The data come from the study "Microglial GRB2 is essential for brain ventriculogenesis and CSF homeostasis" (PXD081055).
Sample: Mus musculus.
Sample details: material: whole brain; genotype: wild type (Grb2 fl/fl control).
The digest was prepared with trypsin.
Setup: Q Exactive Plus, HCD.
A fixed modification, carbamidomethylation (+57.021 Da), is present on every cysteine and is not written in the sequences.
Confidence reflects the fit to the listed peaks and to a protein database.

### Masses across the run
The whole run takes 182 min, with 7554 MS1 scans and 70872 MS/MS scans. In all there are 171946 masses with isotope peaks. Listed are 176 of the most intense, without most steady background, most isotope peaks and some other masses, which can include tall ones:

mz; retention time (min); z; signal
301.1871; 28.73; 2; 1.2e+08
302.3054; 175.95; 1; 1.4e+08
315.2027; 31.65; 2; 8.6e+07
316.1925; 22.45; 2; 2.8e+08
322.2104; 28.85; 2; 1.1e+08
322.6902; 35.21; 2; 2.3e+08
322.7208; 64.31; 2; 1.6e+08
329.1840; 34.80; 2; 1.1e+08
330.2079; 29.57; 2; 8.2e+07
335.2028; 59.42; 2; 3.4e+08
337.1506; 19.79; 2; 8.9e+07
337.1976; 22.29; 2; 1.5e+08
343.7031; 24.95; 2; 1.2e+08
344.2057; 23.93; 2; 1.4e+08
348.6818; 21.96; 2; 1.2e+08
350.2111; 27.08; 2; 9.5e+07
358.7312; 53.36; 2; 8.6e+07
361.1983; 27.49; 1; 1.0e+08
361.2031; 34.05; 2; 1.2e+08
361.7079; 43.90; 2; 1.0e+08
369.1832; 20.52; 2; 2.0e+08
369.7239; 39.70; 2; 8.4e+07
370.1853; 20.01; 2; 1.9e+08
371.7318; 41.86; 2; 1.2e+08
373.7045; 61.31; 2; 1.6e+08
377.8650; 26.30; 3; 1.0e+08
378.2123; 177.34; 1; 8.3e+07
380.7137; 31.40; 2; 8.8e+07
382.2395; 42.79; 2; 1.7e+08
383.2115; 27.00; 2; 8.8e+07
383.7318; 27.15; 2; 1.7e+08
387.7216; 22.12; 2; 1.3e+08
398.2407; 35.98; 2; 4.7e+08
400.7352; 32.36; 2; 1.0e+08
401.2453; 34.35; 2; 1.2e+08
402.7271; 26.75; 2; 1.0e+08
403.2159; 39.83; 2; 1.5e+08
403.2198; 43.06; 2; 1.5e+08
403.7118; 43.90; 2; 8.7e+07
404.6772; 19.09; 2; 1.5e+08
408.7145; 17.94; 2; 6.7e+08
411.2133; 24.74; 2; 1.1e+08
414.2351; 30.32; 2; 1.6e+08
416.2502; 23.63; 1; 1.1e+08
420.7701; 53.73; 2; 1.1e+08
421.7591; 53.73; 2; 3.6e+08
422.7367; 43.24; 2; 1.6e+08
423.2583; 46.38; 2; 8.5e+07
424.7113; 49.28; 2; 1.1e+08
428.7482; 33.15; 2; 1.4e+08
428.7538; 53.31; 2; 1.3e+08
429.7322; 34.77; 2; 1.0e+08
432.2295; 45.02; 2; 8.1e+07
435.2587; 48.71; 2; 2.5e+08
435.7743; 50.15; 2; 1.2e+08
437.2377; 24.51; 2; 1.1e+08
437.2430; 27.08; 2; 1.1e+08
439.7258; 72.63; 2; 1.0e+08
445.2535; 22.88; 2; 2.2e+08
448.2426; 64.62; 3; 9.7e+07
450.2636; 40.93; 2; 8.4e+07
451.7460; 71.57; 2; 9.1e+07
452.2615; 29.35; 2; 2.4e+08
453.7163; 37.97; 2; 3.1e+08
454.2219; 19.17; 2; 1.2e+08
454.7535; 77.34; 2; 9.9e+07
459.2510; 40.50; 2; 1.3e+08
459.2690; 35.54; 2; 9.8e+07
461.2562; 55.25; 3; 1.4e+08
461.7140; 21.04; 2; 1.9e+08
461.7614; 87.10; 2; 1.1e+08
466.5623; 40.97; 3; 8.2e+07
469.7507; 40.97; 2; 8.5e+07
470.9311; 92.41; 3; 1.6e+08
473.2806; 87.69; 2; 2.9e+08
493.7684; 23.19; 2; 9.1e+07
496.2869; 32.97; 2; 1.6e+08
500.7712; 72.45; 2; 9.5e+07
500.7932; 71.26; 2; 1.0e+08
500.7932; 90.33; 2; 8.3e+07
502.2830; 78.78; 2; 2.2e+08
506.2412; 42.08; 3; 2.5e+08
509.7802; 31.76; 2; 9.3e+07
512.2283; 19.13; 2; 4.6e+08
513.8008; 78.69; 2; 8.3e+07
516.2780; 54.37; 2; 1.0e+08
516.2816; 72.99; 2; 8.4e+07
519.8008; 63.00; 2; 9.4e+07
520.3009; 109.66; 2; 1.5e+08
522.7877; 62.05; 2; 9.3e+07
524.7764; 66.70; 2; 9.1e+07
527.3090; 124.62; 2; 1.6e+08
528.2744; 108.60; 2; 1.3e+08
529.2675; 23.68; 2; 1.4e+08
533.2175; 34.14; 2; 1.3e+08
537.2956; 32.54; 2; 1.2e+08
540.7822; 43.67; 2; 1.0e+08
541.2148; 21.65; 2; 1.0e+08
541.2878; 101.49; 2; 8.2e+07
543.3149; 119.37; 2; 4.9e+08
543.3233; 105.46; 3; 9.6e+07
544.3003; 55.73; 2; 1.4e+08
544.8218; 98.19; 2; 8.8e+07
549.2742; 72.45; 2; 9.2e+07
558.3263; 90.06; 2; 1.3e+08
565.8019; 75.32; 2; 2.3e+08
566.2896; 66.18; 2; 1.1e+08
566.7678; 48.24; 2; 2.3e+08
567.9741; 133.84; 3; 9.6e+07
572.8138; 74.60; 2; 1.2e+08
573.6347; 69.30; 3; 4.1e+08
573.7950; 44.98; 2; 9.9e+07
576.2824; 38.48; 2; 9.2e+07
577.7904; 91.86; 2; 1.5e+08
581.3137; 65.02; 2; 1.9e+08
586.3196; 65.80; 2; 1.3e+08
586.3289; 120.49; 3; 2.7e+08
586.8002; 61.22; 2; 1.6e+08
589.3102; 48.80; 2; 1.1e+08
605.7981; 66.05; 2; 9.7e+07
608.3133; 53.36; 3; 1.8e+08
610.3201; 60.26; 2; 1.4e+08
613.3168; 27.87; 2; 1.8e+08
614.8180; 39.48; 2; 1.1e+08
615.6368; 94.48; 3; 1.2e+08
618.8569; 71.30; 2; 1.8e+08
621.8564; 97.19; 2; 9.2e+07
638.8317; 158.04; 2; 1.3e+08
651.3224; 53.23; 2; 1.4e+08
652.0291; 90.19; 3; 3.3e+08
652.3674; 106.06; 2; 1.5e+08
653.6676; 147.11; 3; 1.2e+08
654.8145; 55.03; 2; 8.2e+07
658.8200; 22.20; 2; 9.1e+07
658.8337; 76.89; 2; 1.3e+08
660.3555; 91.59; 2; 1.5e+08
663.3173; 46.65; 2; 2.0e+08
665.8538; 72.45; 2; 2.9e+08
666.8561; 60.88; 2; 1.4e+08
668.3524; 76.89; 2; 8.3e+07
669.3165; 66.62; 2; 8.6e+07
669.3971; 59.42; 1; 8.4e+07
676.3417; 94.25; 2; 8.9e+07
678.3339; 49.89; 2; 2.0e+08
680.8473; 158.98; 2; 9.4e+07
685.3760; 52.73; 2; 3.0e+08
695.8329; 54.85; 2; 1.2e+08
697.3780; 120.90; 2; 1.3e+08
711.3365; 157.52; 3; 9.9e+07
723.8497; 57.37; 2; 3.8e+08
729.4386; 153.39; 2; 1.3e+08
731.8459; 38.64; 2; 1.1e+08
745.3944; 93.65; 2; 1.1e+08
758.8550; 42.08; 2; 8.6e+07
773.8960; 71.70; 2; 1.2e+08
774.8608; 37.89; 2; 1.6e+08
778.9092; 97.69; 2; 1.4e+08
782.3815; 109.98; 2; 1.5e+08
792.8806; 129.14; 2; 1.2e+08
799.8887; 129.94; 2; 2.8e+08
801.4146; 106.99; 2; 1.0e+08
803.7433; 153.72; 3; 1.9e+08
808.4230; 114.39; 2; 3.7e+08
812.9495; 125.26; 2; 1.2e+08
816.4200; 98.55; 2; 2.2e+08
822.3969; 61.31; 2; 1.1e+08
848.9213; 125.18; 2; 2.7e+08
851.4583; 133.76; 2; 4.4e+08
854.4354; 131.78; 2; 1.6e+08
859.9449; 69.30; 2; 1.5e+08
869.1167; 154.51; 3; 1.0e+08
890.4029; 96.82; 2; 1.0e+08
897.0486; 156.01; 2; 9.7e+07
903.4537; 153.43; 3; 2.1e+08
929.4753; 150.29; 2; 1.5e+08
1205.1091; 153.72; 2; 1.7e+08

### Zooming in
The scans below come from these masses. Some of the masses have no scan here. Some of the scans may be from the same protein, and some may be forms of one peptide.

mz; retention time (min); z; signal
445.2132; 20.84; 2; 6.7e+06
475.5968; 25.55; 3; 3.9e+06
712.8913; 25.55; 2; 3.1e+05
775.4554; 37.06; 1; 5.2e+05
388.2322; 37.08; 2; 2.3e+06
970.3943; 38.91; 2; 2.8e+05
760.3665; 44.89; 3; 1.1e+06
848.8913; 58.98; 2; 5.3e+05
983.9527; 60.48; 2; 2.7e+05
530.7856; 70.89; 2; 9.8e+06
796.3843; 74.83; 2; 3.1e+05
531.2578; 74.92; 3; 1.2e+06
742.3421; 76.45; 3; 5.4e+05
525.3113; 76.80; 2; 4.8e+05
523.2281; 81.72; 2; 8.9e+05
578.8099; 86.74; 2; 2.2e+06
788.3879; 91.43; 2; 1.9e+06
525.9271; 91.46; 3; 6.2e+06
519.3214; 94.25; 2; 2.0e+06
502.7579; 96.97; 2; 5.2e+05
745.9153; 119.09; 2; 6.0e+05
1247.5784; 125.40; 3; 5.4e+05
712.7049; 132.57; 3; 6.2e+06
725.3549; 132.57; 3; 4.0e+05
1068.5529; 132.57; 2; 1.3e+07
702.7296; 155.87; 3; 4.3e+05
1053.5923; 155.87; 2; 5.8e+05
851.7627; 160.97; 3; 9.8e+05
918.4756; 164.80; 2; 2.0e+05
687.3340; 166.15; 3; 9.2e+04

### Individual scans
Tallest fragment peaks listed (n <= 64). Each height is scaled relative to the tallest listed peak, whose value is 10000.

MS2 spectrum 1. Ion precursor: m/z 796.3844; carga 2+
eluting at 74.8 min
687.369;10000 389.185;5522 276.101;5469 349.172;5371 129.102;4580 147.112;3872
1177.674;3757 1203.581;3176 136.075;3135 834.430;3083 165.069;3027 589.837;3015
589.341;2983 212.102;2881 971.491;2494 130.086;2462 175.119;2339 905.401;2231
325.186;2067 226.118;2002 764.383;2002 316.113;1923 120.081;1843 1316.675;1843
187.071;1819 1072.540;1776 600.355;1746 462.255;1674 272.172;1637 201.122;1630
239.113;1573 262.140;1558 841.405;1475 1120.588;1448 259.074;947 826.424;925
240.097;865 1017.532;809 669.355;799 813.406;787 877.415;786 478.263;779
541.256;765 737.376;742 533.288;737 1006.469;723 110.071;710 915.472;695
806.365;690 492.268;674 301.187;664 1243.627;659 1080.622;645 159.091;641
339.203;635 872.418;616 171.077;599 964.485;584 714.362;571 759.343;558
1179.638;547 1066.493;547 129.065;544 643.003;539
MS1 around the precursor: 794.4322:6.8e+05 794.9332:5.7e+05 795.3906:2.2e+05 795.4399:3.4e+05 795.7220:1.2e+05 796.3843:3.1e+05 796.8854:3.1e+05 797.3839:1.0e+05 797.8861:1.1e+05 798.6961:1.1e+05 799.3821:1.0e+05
Possible identities:
#1 M(ox)QIMTHFPGAISDK, 0.99
Assigned peaks: Imm-H = 110.07 | Imm-F = 120.08 | GA internal = 129.07 | y1-H2O = 129.10 | y1-NH3 = 130.09 | y1 = 147.11 | IS internal = 201.12 | b2-CH4SO = 212.10 | PGA internal = 226.12 | TH internal = 239.11 | b2-NH3 = 259.07 | y2 = 262.14 | b2 = 276.10 | b3-CH4SO = 325.19 | PGAI internal = 339.20 | y3 = 349.17 | b3 = 389.19 | y4 = 462.26 | y5 = 533.29 | PGAISD internal = 541.26 | y7-H2O = 669.36 | y7 = 687.37 | parent-CH4SO++ = 764.38 | y8 = 834.43 | b7-CH4SO = 841.41 | b7 = 905.40 | y9 = 971.49 | y10 = 1072.54 | y11 = 1203.58 | y12 = 1316.68

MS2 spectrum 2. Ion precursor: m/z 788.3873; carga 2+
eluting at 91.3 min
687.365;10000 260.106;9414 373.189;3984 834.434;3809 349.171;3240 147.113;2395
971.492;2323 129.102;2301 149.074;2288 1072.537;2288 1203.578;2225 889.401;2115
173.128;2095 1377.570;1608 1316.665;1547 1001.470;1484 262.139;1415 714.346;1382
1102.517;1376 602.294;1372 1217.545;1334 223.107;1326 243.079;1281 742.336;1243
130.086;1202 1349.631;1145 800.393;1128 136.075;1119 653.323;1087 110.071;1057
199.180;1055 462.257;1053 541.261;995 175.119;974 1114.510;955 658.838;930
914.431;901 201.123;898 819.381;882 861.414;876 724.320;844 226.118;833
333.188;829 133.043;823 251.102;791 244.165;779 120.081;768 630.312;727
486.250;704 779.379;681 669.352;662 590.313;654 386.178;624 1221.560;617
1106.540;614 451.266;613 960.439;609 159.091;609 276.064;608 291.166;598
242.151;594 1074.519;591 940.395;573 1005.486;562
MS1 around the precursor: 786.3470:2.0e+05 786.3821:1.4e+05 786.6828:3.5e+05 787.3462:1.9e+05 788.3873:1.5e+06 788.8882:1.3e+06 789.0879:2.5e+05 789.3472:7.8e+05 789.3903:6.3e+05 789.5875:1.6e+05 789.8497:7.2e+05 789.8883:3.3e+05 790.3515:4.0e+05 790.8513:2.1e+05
Relative to scan 1, this peptide measures about 15.99 Da lighter. The peaks in common include that scan's y3, y4, y7, y8, y9, y10, y11 and y12. Moved by the same mass: scan 1's b2 to 260.11, b3 to 373.19, b7 to 889.40.
Possible identities:
#1 MQIMTHFPGAISDK, 0.99
Assigned peaks: Imm-H = 110.07 | Imm-F = 120.08 | y1-H2O = 129.10 | y1-NH3 = 130.09 | y1 = 147.11 | IS-CO internal = 173.13 | IS internal = 201.12 | PGA internal = 226.12 | QI internal = 242.15 | b2-NH3 = 243.08 | b2 = 260.11 | y2 = 262.14 | y3 = 349.17 | b3 = 373.19 | y4 = 462.26 | y9++ = 486.25 | PGAISD internal = 541.26 | y6 = 590.31 | y11++ = 602.29 | y12++ = 658.84 | y7-H2O = 669.35 | y7 = 687.37 | y13-NH3++ = 714.35 | b6-H2O = 724.32 | b6 = 742.34 | parent-H2O++ = 779.38 | y8 = 834.43 | a7 = 861.41 | b7 = 889.40 | y9 = 971.49 | y10 = 1072.54 | b10 = 1114.51 | y11 = 1203.58 | y12 = 1316.67

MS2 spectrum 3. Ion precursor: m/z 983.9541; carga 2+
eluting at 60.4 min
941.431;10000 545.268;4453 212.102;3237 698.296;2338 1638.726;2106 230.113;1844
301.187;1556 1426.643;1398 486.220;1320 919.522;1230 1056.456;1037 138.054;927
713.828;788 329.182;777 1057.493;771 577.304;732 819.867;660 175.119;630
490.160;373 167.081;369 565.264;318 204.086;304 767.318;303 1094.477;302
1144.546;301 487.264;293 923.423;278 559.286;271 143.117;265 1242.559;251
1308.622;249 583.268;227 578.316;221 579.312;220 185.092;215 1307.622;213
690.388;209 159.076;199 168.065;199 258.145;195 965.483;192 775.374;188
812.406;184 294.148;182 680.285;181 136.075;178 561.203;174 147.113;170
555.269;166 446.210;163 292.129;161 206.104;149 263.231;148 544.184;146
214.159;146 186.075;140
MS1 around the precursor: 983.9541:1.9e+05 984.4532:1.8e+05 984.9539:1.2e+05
Possible identities:
#1 ASAVPDPSSVDPPSDPSADR, 0.99
Assigned peaks: b2 = 159.08 | PS-H2O internal = 167.08 | y1 = 175.12 | PS internal = 185.09 | b3-H2O = 212.10 | b3 = 230.11 | SAV internal = 258.15 | a4 = 301.19 | b4 = 329.18 | PSSVD internal = 486.22 | y5 = 545.27 | PDPSSV internal = 583.27 | y14++ = 713.83 | y16++ = 819.87 | y9-H2O = 923.42 | y9 = 941.43 | y10 = 1056.46 | y12 = 1242.56 | b14 = 1307.62 | b14 13C = 1308.62 | y14 = 1426.64 | y16 = 1638.73

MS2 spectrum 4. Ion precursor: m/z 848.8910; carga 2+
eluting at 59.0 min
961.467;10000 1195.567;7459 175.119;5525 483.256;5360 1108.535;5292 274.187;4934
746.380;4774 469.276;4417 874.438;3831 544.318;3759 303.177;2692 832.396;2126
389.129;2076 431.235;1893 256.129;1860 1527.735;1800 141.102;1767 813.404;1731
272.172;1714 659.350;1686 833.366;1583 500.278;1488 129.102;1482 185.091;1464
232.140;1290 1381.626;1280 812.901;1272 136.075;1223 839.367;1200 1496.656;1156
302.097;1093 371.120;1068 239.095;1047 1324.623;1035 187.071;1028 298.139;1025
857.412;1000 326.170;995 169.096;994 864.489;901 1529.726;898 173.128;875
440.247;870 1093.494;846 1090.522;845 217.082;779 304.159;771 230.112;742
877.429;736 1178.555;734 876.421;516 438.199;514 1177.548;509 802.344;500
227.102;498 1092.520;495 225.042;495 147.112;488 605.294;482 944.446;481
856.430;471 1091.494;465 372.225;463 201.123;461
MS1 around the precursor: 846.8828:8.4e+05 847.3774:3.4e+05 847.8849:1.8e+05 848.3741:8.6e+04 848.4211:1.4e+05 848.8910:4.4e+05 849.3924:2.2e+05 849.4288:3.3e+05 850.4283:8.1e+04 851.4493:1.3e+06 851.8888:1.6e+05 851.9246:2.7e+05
Possible identities:
#1 LSDGESFSQSDLQAGR, 0.99
Assigned peaks: a2 = 173.13 | y1 = 175.12 | GE internal = 187.07 | b2 = 201.12 | ES internal = 217.08 | y2 = 232.14 | b3-H2O = 298.14 | DGE internal = 302.10 | y3 = 303.18 | SDGE internal = 389.13 | y4 = 431.24 | y5 = 544.32 | y6 = 659.35 | y7 = 746.38 | y8-H2O = 856.43 | y8-NH3 = 857.41 | y8 = 874.44 | y9-NH3 = 944.45 | y9 = 961.47 | y10-H2O = 1090.52 | y10 = 1108.54 | y11-H2O = 1177.55 | y11-H2O 13C = 1178.56 | y11 = 1195.57 | y13 = 1381.63 | y14 = 1496.66

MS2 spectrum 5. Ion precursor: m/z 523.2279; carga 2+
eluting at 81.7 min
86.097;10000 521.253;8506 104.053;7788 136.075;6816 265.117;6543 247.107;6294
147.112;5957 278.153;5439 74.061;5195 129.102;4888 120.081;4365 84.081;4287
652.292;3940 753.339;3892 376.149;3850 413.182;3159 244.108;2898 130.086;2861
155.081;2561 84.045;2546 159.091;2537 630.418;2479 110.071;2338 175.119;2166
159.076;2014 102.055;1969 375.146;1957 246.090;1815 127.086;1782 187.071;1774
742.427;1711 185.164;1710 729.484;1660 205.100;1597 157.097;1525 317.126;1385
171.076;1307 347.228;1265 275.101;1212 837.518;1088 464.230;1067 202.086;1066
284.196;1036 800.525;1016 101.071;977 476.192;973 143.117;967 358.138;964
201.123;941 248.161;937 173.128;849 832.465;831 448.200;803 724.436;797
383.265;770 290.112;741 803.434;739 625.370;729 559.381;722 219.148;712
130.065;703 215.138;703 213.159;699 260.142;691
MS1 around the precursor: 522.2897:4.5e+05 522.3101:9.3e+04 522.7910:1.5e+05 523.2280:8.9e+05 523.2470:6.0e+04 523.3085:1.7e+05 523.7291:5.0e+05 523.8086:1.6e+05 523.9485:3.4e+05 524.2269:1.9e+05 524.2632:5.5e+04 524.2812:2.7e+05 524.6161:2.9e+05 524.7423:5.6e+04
Possible identities:
#1 EYTMGWMK, 0.99
Assigned peaks: Imm-T = 74.06 | Imm-E-H2O = 84.05 | Imm-K-NH3 = 84.08 | a1 = 102.06 | Imm-M = 104.05 | y1-H2O = 129.10 | y1-NH3 = 130.09 | Imm-Y = 136.08 | y1 = 147.11 | Imm-W = 159.09 | y2-H2O = 260.14 | a2 = 265.12 | b2-H2O = 275.10 | y2 = 278.15 | MGW internal = 375.15 | b3-H2O = 376.15 | y3 = 464.23 | TMGW internal = 476.19 | y4 = 521.25 | y5 = 652.29 | y6 = 753.34

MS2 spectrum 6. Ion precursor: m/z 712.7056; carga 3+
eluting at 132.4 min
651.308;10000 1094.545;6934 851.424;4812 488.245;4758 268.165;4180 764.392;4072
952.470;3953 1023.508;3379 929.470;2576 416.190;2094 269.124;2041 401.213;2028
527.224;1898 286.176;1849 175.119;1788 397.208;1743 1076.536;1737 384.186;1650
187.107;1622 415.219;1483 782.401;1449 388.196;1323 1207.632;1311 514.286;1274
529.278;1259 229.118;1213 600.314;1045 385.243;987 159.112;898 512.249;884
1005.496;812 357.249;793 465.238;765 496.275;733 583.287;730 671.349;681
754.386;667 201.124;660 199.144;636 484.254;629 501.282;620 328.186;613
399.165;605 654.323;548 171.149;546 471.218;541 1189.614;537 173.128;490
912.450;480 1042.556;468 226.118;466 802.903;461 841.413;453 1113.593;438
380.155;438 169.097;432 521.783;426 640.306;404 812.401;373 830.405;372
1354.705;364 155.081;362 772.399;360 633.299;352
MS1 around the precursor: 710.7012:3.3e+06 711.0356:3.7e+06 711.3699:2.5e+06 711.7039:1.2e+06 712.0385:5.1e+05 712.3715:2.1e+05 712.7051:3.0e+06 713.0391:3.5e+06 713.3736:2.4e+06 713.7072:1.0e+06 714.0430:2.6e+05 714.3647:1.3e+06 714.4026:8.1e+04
Possible identities:
#1 VSVVEPGNFIAATSLYSPER, 0.99
Assigned peaks: PG internal = 155.08 | a2 = 159.11 | b2-H2O = 169.10 | VV-CO internal = 171.15 | SL-CO internal = 173.13 | y1 = 175.12 | b2 = 187.11 | VV internal = 199.14 | SL internal = 201.12 | VE internal = 229.12 | b3-H2O = 268.17 | PGN internal = 269.12 | b3 = 286.18 | VVE internal = 328.19 | a4 = 357.25 | y3-NH3 = 384.19 | b4 = 385.24 | y3 = 401.21 | SVVE internal = 415.22 | PGNF internal = 416.19 | y4-NH3 = 471.22 | y4 = 488.25 | b5-H2O = 496.28 | b5 = 514.29 | PGNFI internal = 529.28 | PGNFIA internal = 600.31 | y5-H2O = 633.30 | y5 = 651.31 | y14-H2O++ = 754.39 | y6 = 764.39 | b8 = 782.40 | y15-H2O++ = 802.90 | y7 = 851.42 | b9-NH3 = 912.45 | b9 = 929.47 | y8 = 952.47 | y9-H2O = 1005.50 | y9 = 1023.51 | b10 = 1042.56 | y10-H2O = 1076.54 | y10 = 1094.55 | b11 = 1113.59 | y11-H2O = 1189.61 | y11 = 1207.63 | y12 = 1354.71

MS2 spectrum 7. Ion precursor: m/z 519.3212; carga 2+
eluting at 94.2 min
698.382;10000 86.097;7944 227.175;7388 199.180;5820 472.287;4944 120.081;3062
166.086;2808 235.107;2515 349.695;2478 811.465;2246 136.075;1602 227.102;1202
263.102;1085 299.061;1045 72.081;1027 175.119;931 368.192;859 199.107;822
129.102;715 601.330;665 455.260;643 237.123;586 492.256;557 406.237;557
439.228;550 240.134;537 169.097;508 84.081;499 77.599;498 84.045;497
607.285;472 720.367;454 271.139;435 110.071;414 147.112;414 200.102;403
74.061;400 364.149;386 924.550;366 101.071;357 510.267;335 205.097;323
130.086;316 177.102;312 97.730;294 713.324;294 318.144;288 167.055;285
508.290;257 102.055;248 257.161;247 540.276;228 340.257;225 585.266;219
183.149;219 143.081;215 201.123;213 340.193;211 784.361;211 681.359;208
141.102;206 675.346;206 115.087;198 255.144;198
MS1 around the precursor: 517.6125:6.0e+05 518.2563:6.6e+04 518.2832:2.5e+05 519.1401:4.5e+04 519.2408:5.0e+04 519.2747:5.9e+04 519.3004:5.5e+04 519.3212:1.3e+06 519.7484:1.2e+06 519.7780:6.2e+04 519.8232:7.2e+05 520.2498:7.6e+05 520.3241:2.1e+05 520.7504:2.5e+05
Possible identities:
#1 ILLPEPSIR, 0.99
Assigned peaks: Imm-E-H2O = 84.05 | Imm-L/I = 86.10 | Imm-E = 102.06 | y1 = 175.12 | PE-CO internal = 199.11 | a2 = 199.18 | SI internal = 201.12 | PE internal = 227.10 | b2 = 227.18 | b3 = 340.26 | y6++ = 349.70 | y7++ = 406.24 | y4-NH3 = 455.26 | y4 = 472.29 | y5 = 601.33 | y6-NH3 = 681.36 | y6 = 698.38 | y7 = 811.47 | y8 = 924.55

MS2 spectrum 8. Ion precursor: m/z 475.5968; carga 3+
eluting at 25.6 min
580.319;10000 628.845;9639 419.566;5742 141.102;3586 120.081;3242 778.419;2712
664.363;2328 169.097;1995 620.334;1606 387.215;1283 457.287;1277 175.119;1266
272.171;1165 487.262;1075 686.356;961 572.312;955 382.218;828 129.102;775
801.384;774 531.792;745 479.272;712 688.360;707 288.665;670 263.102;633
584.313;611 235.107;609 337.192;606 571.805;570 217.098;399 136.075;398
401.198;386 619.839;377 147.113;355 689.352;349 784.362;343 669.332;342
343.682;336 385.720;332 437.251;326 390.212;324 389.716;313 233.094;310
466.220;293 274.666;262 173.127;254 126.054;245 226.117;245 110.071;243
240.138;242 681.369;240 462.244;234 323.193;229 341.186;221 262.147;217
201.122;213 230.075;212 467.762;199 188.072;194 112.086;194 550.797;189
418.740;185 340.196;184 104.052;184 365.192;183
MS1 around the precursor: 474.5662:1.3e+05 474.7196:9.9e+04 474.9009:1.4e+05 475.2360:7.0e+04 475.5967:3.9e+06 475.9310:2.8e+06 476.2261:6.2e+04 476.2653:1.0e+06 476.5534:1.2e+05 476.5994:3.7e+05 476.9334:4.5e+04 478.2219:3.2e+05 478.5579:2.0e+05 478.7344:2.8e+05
Possible identities:
#1 PAPPQRPPPPSGAR, 0.90
Assigned peaks: Imm-R-NH3 = 112.09 | a2 = 141.10 | b2 = 169.10 | y1 = 175.12 | PQ internal = 226.12 | y7++ = 341.19 | PQR internal = 382.22 | y11+++ = 387.22 | y8++ = 389.72 | y4 = 390.21 | y12+++ = 419.57 | y9++ = 467.76 | PPQR internal = 479.27 | y5 = 487.26 | y10++ = 531.79 | y11-NH3++ = 571.81 | y11++ = 580.32 | y6 = 584.31 | y12-H2O++ = 619.84 | y12-NH3++ = 620.33 | y12++ = 628.85 | y13++ = 664.36 | y7 = 681.37 | y8 = 778.42

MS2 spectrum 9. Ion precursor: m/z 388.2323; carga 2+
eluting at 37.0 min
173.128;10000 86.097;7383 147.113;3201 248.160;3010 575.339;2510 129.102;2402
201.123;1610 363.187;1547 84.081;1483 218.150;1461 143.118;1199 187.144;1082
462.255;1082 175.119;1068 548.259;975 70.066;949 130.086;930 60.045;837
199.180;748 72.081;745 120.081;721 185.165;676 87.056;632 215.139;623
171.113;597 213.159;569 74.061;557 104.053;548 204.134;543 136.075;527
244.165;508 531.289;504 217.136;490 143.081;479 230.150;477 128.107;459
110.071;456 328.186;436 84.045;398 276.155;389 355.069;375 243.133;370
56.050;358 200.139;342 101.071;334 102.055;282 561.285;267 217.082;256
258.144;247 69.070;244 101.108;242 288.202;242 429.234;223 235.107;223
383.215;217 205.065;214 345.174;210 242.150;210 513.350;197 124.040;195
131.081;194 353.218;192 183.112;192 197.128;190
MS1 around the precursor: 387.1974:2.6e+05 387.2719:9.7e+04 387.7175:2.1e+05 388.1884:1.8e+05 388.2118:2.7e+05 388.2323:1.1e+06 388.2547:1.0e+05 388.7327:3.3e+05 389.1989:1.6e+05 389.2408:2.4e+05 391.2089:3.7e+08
Possible identities:
#1 SIIVDTK, 0.90
Assigned peaks: a1 = 60.05 | Imm-V = 72.08 | Imm-T = 74.06 | Imm-K-NH3 = 84.08 | Imm-L/I = 86.10 | Imm-K = 101.11 | y1-H2O = 129.10 | y1-NH3 = 130.09 | y1 = 147.11 | a2 = 173.13 | b2-H2O = 183.11 | IV-CO internal = 185.17 | b2 = 201.12 | IV internal = 213.16 | DT internal = 217.08 | y2-H2O = 230.15 | y2 = 248.16 | IVD internal = 328.19 | y3-H2O = 345.17 | y3 = 363.19 | IVDT internal = 429.23 | y4 = 462.26 | y5 = 575.34

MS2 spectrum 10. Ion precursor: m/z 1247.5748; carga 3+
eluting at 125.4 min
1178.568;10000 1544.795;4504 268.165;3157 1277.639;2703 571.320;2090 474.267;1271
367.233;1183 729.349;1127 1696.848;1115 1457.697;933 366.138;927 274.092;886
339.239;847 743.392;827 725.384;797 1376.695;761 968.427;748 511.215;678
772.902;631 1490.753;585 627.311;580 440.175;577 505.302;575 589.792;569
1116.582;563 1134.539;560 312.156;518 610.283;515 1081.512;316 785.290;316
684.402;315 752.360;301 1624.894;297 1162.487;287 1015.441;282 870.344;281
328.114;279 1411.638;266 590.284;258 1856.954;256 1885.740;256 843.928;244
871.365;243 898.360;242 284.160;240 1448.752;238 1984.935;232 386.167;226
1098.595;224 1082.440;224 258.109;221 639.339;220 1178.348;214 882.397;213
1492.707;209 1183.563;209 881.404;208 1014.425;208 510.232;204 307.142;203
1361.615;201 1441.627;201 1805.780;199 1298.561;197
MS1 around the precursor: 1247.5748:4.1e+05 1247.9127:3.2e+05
Possible identities: unknown

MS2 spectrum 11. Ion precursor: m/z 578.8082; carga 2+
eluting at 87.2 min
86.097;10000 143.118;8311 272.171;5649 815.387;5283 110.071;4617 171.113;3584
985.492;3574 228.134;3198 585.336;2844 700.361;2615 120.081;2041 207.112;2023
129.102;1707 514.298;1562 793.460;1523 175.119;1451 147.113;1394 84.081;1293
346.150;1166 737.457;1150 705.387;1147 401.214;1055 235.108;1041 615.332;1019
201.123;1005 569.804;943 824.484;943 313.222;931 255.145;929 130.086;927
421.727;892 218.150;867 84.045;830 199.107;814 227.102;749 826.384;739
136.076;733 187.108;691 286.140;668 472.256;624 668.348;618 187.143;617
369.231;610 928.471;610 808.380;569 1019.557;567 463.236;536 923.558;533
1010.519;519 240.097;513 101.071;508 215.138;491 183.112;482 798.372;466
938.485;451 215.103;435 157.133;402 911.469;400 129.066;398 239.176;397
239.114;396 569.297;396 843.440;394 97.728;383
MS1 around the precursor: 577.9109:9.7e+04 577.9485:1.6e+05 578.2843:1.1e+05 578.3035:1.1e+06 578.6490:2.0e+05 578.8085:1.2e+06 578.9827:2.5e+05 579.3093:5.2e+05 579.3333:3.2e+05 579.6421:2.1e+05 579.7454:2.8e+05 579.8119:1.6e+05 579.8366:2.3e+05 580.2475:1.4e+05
Possible identities:
#1 HPEPFFALAK, 0.80
Assigned peaks: Imm-E-H2O = 84.05 | Imm-K-NH3 = 84.08 | Imm-L/I = 86.10 | Imm-H = 110.07 | Imm-F = 120.08 | y1-H2O = 129.10 | y1-NH3 = 130.09 | y1 = 147.11 | y2-NH3 = 201.12 | y2 = 218.15 | y3-H2O = 313.22 | b3-H2O = 346.15 | PFFA internal = 463.24 | parent-H2O++ = 569.80 | y7 = 793.46 | b7-H2O = 808.38 | b7 = 826.38 | y9 = 1019.56

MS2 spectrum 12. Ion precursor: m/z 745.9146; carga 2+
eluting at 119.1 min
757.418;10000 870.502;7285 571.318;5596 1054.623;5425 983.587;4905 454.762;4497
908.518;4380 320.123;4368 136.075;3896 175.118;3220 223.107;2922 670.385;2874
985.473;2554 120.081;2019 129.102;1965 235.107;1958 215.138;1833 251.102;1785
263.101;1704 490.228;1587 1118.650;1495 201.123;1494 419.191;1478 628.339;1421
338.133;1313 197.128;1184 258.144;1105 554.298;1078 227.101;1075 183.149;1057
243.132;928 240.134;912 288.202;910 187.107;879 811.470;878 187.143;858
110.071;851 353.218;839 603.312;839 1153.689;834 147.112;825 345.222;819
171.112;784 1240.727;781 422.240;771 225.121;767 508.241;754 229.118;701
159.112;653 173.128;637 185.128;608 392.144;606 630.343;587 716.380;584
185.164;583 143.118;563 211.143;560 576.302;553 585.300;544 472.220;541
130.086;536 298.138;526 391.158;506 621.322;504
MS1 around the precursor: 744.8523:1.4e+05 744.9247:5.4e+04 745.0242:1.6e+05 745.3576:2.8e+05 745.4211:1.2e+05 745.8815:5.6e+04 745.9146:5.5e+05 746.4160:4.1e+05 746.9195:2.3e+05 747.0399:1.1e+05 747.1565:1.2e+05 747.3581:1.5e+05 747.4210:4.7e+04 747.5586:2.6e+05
Possible identities:
#1 SYSVALLSVPEAVR, 0.99
Assigned peaks: Imm-Y = 136.08 | VA-CO internal = 143.12 | SV-CO internal = 159.11 | VA internal = 171.11 | LS-CO internal = 173.13 | y1 = 175.12 | AL internal = 185.13 | SV internal = 187.11 | VP internal = 197.13 | LS internal = 201.12 | a2 = 223.11 | PE internal = 227.10 | SVA-H2O internal = 240.13 | b2 = 251.10 | SVA internal = 258.14 | PEA internal = 298.14 | b3-H2O = 320.12 | b3 = 338.13 | y3 = 345.22 | b4-H2O = 419.19 | b5-H2O = 490.23 | b5 = 508.24 | y5 = 571.32 | b6-H2O = 603.31 | b6 = 621.32 | y6 = 670.39 | y7 = 757.42 | y8 = 870.50 | y9 = 983.59 | y10 = 1054.62 | y11 = 1153.69 | y12 = 1240.73

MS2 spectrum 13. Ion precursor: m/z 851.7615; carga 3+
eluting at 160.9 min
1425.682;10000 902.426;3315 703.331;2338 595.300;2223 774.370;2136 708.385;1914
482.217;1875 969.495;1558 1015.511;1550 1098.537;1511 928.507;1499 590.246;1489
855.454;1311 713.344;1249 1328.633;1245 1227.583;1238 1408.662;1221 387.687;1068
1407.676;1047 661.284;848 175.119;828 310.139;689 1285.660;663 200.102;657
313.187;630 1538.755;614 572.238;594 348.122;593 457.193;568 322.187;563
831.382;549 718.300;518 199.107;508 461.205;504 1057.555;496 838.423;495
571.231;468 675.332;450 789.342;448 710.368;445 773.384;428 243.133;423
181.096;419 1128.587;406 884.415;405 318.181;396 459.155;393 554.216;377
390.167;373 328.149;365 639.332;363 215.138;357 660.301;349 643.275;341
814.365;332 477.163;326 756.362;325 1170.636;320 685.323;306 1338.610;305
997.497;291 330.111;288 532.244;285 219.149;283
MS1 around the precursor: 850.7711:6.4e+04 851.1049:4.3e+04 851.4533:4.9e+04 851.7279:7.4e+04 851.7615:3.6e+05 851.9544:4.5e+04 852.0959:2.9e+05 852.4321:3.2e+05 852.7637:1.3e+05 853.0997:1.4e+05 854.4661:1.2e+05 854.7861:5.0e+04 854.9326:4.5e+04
Possible identities:
#1 IEM(ox)AELAQILPTEENFLLCFR, 0.99
Assigned peaks: y1 = 175.12 | PT-H2O internal = 181.10 | PT internal = 199.11 | AQ internal = 200.10 | a2 = 215.14 | b2 = 243.13 | PTE-H2O internal = 310.14 | LAQ internal = 313.19 | y2 = 322.19 | PTE internal = 328.15 | EM(ox)A-H2O internal = 330.11 | EM(ox)A internal = 348.12 | b3 = 390.17 | PTEE internal = 457.19 | b4 = 461.21 | EM(ox)AE internal = 477.16 | y3 = 482.22 | PTEEN internal = 571.23 | b5-H2O = 572.24 | b5 = 590.25 | y4 = 595.30 | b6-CH4SO = 639.33 | a6 = 675.33 | b6-H2O = 685.32 | b6 = 703.33 | y5 = 708.39 | b7-CH4SO = 710.37 | y11++ = 713.34 | PTEENF internal = 718.30 | b7-H2O = 756.36 | b7 = 774.37 | y6-NH3 = 838.42 | y6 = 855.45 | b8-H2O = 884.42 | b8 = 902.43 | y7 = 969.50 | b9-H2O = 997.50 | b9 = 1015.51 | y8 = 1098.54 | b10 = 1128.59 | y9 = 1227.58 | y10 = 1328.63 | y11-H2O = 1407.68 | y11-NH3 = 1408.66 | y11 = 1425.68 | y12 = 1538.76

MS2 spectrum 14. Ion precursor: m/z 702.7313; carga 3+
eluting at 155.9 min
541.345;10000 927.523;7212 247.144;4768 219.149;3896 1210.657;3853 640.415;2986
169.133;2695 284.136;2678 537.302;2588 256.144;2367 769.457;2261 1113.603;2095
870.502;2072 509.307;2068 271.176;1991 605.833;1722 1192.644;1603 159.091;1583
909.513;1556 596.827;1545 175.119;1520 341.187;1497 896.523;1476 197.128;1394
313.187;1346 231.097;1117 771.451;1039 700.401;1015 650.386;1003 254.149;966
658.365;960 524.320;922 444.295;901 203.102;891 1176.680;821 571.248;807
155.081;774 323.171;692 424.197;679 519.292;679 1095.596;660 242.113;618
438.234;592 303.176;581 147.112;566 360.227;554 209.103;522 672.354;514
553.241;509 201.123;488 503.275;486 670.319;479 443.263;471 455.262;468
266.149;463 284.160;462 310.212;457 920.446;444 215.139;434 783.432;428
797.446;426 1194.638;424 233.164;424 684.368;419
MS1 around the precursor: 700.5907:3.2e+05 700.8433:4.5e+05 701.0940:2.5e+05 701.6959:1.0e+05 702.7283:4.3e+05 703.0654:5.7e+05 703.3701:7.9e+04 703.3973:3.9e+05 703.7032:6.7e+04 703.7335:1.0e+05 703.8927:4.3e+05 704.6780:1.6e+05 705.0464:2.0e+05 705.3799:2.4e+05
Possible identities:
#1 FVLPVSGPVPWGTEVPGVIR, 0.99
Assigned peaks: GP internal = 155.08 | Imm-W = 159.09 | PV-CO internal = 169.13 | y1 = 175.12 | PV internal = 197.13 | TE-CO internal = 203.10 | a2 = 219.15 | TE internal = 231.10 | SGP internal = 242.11 | b2 = 247.14 | GPV internal = 254.15 | PVS-H2O internal = 266.15 | y5++ = 271.18 | PVS internal = 284.16 | VLP internal = 310.21 | b3 = 360.23 | PVSGP internal = 438.23 | y4 = 444.30 | y9-H2O++ = 455.26 | y5-NH3 = 524.32 | PVSGPV internal = 537.30 | y5 = 541.35 | PWGTE internal = 571.25 | y11-H2O++ = 596.83 | y11++ = 605.83 | y6 = 640.42 | PWGTEV internal = 670.32 | b7 = 700.40 | y7 = 769.46 | y8 = 870.50 | b9 = 896.52 | y9-H2O = 909.51 | y9 = 927.52 | y10-H2O = 1095.60 | y10 = 1113.60 | y11-H2O = 1192.64 | y11 = 1210.66

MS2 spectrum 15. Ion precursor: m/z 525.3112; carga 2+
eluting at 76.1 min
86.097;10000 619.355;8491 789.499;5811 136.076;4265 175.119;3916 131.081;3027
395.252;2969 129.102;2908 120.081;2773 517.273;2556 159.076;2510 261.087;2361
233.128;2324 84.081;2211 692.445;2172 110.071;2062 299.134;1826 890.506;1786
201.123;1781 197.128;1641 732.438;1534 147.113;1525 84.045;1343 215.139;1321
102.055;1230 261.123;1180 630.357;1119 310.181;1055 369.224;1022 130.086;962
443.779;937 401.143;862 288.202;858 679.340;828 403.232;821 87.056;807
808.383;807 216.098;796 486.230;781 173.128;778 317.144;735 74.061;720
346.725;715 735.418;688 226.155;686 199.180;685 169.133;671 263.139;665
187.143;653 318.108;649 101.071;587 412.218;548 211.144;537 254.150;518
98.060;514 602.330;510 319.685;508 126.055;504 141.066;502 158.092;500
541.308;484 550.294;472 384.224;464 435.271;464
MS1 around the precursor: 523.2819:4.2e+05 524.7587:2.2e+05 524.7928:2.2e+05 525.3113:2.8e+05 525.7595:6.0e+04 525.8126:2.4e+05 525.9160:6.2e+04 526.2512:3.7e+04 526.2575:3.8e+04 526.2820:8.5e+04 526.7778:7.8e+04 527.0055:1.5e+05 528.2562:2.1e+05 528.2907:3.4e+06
Possible identities:
#1 YPPPLIPPR, 0.98
Assigned peaks: Imm-L/I = 86.10 | Imm-Y = 136.08 | y1-NH3 = 158.09 | y1 = 175.12 | a2 = 233.13 | b2 = 261.12 | y6++ = 346.73 | y3 = 369.22 | y7++ = 395.25 | y8++ = 443.78 | y6 = 692.45 | y7 = 789.50

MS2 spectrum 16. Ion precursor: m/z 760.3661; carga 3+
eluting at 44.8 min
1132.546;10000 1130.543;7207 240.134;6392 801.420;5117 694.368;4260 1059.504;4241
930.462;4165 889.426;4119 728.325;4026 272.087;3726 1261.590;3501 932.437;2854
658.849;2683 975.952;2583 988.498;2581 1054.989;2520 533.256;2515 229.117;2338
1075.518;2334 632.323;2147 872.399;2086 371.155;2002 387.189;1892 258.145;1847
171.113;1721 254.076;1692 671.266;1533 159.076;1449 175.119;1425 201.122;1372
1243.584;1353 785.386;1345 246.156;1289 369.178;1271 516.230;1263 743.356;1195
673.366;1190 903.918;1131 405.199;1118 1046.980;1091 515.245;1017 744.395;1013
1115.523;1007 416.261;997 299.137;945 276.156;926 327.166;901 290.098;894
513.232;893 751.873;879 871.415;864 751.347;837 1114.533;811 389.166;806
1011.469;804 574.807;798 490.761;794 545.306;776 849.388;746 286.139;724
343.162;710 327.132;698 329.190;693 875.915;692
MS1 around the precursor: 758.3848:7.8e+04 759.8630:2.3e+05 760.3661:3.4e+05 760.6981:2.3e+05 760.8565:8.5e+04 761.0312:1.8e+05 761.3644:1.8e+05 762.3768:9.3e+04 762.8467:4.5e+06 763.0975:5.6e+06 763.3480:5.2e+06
Possible identities:
#1 VASASGGSCDAPAPAPFNHRPGR, 0.99
Assigned peaks: b2 = 171.11 | y1 = 175.12 | b3-H2O = 240.13 | b3 = 258.15 | y3 = 329.19 | y8++ = 490.76 | y10++ = 574.81 | y12++ = 658.85 | y13++ = 694.37 | y14-NH3++ = 743.36 | y14++ = 751.87 | y17++ = 903.92 | y18++ = 932.44 | b20++ = 975.95 | y20++ = 1011.47 | y21++ = 1054.99

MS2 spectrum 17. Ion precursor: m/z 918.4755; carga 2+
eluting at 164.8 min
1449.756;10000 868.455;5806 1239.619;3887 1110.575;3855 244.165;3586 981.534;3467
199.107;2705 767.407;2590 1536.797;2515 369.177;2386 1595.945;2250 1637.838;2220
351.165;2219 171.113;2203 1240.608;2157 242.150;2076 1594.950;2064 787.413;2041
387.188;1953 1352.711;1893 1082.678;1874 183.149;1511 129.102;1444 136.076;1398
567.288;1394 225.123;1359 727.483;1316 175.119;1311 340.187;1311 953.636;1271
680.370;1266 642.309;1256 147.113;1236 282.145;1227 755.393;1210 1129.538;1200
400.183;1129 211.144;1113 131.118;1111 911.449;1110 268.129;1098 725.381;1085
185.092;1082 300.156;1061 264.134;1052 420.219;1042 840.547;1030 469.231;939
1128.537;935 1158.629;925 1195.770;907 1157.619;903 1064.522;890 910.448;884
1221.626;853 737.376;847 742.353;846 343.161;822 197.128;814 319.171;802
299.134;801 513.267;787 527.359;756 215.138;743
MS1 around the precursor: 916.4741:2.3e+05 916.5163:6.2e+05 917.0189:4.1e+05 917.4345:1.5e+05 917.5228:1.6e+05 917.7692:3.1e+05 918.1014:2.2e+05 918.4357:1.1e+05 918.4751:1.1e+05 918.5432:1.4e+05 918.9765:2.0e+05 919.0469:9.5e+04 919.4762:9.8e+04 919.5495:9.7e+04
Possible identities:
#1 TPTSPLEELTSLFTSGR, 0.99
Assigned peaks: a2 = 171.11 | y1 = 175.12 | PL-CO internal = 183.15 | SP internal = 185.09 | LT-H2O internal = 197.13 | b2 = 199.11 | PL internal = 211.14 | LT internal = 215.14 | b3-H2O = 282.15 | b3 = 300.16 | y3 = 319.17 | PLE internal = 340.19 | b4-H2O = 369.18 | b4 = 387.19 | y4 = 420.22 | PLEE internal = 469.23 | y5 = 567.29 | y6 = 680.37 | y13++ = 725.38 | y7 = 767.41 | y8 = 868.46 | y9 = 981.53 | y10 = 1110.58 | y11 = 1239.62 | y12 = 1352.71 | y13 = 1449.76 | y14 = 1536.80 | y15 = 1637.84

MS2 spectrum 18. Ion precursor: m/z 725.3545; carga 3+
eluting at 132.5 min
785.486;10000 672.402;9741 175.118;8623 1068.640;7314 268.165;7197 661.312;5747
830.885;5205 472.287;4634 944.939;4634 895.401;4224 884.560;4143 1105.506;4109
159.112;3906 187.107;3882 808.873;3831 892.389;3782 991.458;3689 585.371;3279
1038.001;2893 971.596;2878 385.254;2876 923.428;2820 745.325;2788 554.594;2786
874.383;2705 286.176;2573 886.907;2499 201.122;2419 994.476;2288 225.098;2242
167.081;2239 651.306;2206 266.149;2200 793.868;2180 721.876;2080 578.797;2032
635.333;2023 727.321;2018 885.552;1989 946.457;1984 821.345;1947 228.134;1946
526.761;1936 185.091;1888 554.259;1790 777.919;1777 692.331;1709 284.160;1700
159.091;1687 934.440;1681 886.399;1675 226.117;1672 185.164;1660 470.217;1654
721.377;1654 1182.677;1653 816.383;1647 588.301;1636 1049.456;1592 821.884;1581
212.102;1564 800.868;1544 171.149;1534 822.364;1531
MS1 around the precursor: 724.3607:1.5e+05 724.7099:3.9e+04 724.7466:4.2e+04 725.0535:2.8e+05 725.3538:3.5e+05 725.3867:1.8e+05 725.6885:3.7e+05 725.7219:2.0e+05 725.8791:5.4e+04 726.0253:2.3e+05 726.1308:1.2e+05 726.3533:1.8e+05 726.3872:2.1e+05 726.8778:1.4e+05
Possible identities:
#1 VSVVEPGNFIAATSLYSPER + a calcium ion in place of two protons (+37.947 Da) (site open), 0.30
#2 PSPEQAQWWEDFSLPSLR with an M+1 precursor, 0.10
The fragments do not clearly separate these candidates.
Assigned peaks (first sequence): a2 = 159.11 | y1 = 175.12 | b2 = 187.11 | b3-H2O = 268.17 | b3 = 286.18 | y5 = 651.31 | y19+++ = 692.33 | y16-H2O++ = 886.40 | y16-H2O++ 13C = 886.91 | y16++ = 895.40 | y17++ = 944.94 | y18++ = 994.48 | y19++ = 1038.00

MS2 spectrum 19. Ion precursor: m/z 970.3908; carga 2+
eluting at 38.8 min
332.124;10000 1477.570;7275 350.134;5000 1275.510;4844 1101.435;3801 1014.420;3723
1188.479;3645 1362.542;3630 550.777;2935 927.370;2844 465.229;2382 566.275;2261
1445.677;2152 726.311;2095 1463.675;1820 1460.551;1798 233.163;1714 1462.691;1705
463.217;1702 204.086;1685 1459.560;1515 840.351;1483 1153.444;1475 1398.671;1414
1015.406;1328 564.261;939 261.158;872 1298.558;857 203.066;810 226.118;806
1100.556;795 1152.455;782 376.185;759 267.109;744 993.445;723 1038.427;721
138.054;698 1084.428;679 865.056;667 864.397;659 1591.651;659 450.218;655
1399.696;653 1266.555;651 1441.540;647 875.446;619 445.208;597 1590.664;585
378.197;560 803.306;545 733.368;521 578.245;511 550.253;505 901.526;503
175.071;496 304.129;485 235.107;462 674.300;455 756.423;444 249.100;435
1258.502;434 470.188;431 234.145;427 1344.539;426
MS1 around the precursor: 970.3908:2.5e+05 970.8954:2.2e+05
Possible identities:
#1 DSFIDSSSSSSNCTSGSSK, 0.99
Assigned peaks: a2 = 175.07 | b2 = 203.07 | FI-CO internal = 233.16 | y2 = 234.15 | SF internal = 235.11 | FI internal = 261.16 | b3-H2O = 332.12 | b3 = 350.13 | FID internal = 376.19 | y4 = 378.20 | b4-H2O = 445.21 | b4 = 463.22 | y5 = 465.23 | a5 = 550.25 | y6 = 566.28 | b5 = 578.25 | y7 = 726.31 | y8 = 840.35 | y10 = 1014.42 | y11-NH3 = 1084.43 | y12 = 1188.48 | y13 = 1275.51 | y14-H2O = 1344.54 | y14 = 1362.54 | y15-H2O = 1459.56 | y15-NH3 = 1460.55 | y15 = 1477.57 | y16 = 1590.66

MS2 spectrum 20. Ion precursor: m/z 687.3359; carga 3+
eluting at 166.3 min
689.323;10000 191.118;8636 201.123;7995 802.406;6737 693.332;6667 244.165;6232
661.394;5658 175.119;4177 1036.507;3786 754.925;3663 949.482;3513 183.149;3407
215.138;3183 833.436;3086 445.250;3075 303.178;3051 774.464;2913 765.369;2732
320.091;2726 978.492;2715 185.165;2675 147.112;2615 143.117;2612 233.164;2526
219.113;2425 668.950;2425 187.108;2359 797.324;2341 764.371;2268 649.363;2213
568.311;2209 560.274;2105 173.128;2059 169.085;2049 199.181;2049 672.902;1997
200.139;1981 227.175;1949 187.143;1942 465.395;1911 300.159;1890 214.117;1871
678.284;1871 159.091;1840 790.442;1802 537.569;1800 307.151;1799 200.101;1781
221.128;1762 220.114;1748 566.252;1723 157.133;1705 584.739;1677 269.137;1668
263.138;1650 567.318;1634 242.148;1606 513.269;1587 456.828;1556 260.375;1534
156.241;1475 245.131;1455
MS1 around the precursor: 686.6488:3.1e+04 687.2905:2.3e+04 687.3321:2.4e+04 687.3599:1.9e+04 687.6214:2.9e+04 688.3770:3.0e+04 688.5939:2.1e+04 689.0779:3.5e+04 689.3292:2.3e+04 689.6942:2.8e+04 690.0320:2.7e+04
Possible identities:
#1 GM(ox)DVSFSGILSFIEDAAQR with an M+1 precursor, 0.99
Assigned peaks: y1 = 175.12 | y2 = 303.18 | b3 = 320.09 | y4 = 445.25 | y5 = 560.27 | y6 = 689.32 | b8 = 797.32 | y7 = 802.41 | y8 = 949.48 | y9 = 1036.51

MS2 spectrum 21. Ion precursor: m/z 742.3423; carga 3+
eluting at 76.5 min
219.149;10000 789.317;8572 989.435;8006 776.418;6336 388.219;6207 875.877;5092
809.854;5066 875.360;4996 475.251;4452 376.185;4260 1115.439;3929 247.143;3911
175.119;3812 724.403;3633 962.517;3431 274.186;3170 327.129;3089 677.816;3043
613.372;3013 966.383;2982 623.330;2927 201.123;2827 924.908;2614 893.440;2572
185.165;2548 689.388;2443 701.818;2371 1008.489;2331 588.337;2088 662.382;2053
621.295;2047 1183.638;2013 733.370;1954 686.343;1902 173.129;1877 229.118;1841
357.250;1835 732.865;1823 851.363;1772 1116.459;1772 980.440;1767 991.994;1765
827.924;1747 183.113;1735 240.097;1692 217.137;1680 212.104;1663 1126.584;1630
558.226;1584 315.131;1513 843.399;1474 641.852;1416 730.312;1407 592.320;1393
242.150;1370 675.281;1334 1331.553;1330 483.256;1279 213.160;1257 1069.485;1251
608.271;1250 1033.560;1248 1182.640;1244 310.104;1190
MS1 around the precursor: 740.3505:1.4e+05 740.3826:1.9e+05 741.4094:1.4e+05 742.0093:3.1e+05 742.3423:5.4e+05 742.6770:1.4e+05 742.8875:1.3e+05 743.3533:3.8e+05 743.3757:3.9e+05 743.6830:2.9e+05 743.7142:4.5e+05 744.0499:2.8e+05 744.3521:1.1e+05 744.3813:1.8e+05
Possible identities: unknown

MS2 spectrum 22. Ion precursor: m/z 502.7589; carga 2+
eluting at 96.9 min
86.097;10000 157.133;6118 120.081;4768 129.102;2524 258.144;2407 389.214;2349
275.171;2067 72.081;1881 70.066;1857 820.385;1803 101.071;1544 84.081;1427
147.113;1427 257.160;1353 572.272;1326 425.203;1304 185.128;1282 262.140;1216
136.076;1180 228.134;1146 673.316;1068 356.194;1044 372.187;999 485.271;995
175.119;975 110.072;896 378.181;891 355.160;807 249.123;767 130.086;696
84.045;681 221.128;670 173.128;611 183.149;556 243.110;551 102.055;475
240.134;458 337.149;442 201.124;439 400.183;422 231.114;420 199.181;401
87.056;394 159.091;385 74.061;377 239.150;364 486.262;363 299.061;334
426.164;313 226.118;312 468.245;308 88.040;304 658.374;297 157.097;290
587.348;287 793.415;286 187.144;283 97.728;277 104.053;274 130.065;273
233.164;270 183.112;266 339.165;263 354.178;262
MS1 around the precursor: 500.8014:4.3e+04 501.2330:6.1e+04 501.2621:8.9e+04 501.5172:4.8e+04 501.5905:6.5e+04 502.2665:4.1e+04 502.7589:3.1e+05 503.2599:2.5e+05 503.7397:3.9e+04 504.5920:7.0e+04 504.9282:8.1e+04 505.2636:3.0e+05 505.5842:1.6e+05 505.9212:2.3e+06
Possible identities:
#1 AIFTFYDK, 0.99
Assigned peaks: Imm-T = 74.06 | Imm-K-NH3 = 84.08 | Imm-L/I = 86.10 | Imm-D = 88.04 | Imm-F = 120.08 | y1-H2O = 129.10 | y1-NH3 = 130.09 | Imm-Y = 136.08 | y1 = 147.11 | a2 = 157.13 | b2 = 185.13 | FT-CO internal = 221.13 | FT-H2O internal = 231.11 | FT internal = 249.12 | y2 = 262.14 | y3 = 425.20 | FYD internal = 426.16 | y4 = 572.27 | y5 = 673.32 | y6 = 820.39

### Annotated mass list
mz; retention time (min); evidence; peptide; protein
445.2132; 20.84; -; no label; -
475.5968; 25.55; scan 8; PAPPQRPPPPSGAR; -
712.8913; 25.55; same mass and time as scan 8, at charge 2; PAPPQRPPPPSGAR; -
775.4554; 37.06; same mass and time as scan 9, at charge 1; SIIVDTK; -
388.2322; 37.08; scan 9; SIIVDTK; -
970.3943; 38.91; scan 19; DSFIDSSSSSSNCTSGSSK; Atxn2
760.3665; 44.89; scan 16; VASASGGSCDAPAPAPFNHRPGR; Dbn1
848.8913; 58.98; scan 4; LSDGESFSQSDLQAGR; Cspg4
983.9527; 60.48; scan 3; ASAVPDPSSVDPPSDPSADR; Amer2
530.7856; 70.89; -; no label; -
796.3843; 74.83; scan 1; M(ox)QIMTHFPGAISDK; Bdh1
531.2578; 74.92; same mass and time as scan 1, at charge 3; M(ox)QIMTHFPGAISDK; Bdh1
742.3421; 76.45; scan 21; no label; -
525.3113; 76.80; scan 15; YPPPLIPPR; Grk2 (or a close relative)
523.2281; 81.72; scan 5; EYTMGWMK; Sirt2
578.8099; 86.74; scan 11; HPEPFFALAK (uncertain); Sirt2, if the peptide is right
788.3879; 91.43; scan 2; MQIMTHFPGAISDK; Bdh1
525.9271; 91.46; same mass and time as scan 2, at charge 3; MQIMTHFPGAISDK; Bdh1
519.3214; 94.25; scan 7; ILLPEPSIR; Grk2
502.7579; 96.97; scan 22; AIFTFYDK; Calb2
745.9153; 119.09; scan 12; SYSVALLSVPEAVR; Cspg4
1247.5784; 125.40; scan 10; no label; -
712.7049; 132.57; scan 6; VSVVEPGNFIAATSLYSPER; Bdh1
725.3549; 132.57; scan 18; VSVVEPGNFIAATSLYSPER with a calcium ion in place of two protons (+37.947 Da); the site is not settled (only a guess); Bdh1, if the peptide is right
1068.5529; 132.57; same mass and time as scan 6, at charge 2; VSVVEPGNFIAATSLYSPER; Bdh1
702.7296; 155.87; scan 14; FVLPVSGPVPWGTEVPGVIR; Oscp1
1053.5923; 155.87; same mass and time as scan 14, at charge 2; FVLPVSGPVPWGTEVPGVIR; Oscp1
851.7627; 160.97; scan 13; IEM(ox)AELAQILPTEENFLLCFR; Calb2
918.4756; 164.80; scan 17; TPTSPLEELTSLFTSGR; Nyap2
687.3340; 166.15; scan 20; GM(ox)DVSFSGILSFIEDAAQR with an M+1 precursor; Osgep

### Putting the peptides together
- Scans 1, 2 and 6: 2 peptides of D-beta-hydroxybutyrate dehydrogenase, mitochondrial (Bdh1, Q80XN0). These scans cover residues 233-252 and 326-339 of its 343 residues. Scan 18 may belong here too.
- Scans 4 and 12: 2 peptides of Chondroitin sulfate proteoglycan 4 (Cspg4, Q8VHY0). These scans cover residues 846-861 and 2175-2188 of its 2327 residues.
- Scans 7 and 15: 2 peptides of Beta-adrenergic receptor kinase 1 (Grk2, Q99MK8). These scans cover residues 32-40 and 466-474 of its 689 residues. 1 of the peptides could also come from a close relative.
- Scans 13 and 22: 2 peptides of Calretinin (Calb2, Q08331). These scans cover residues 83-103 and 202-209 of its 271 residues.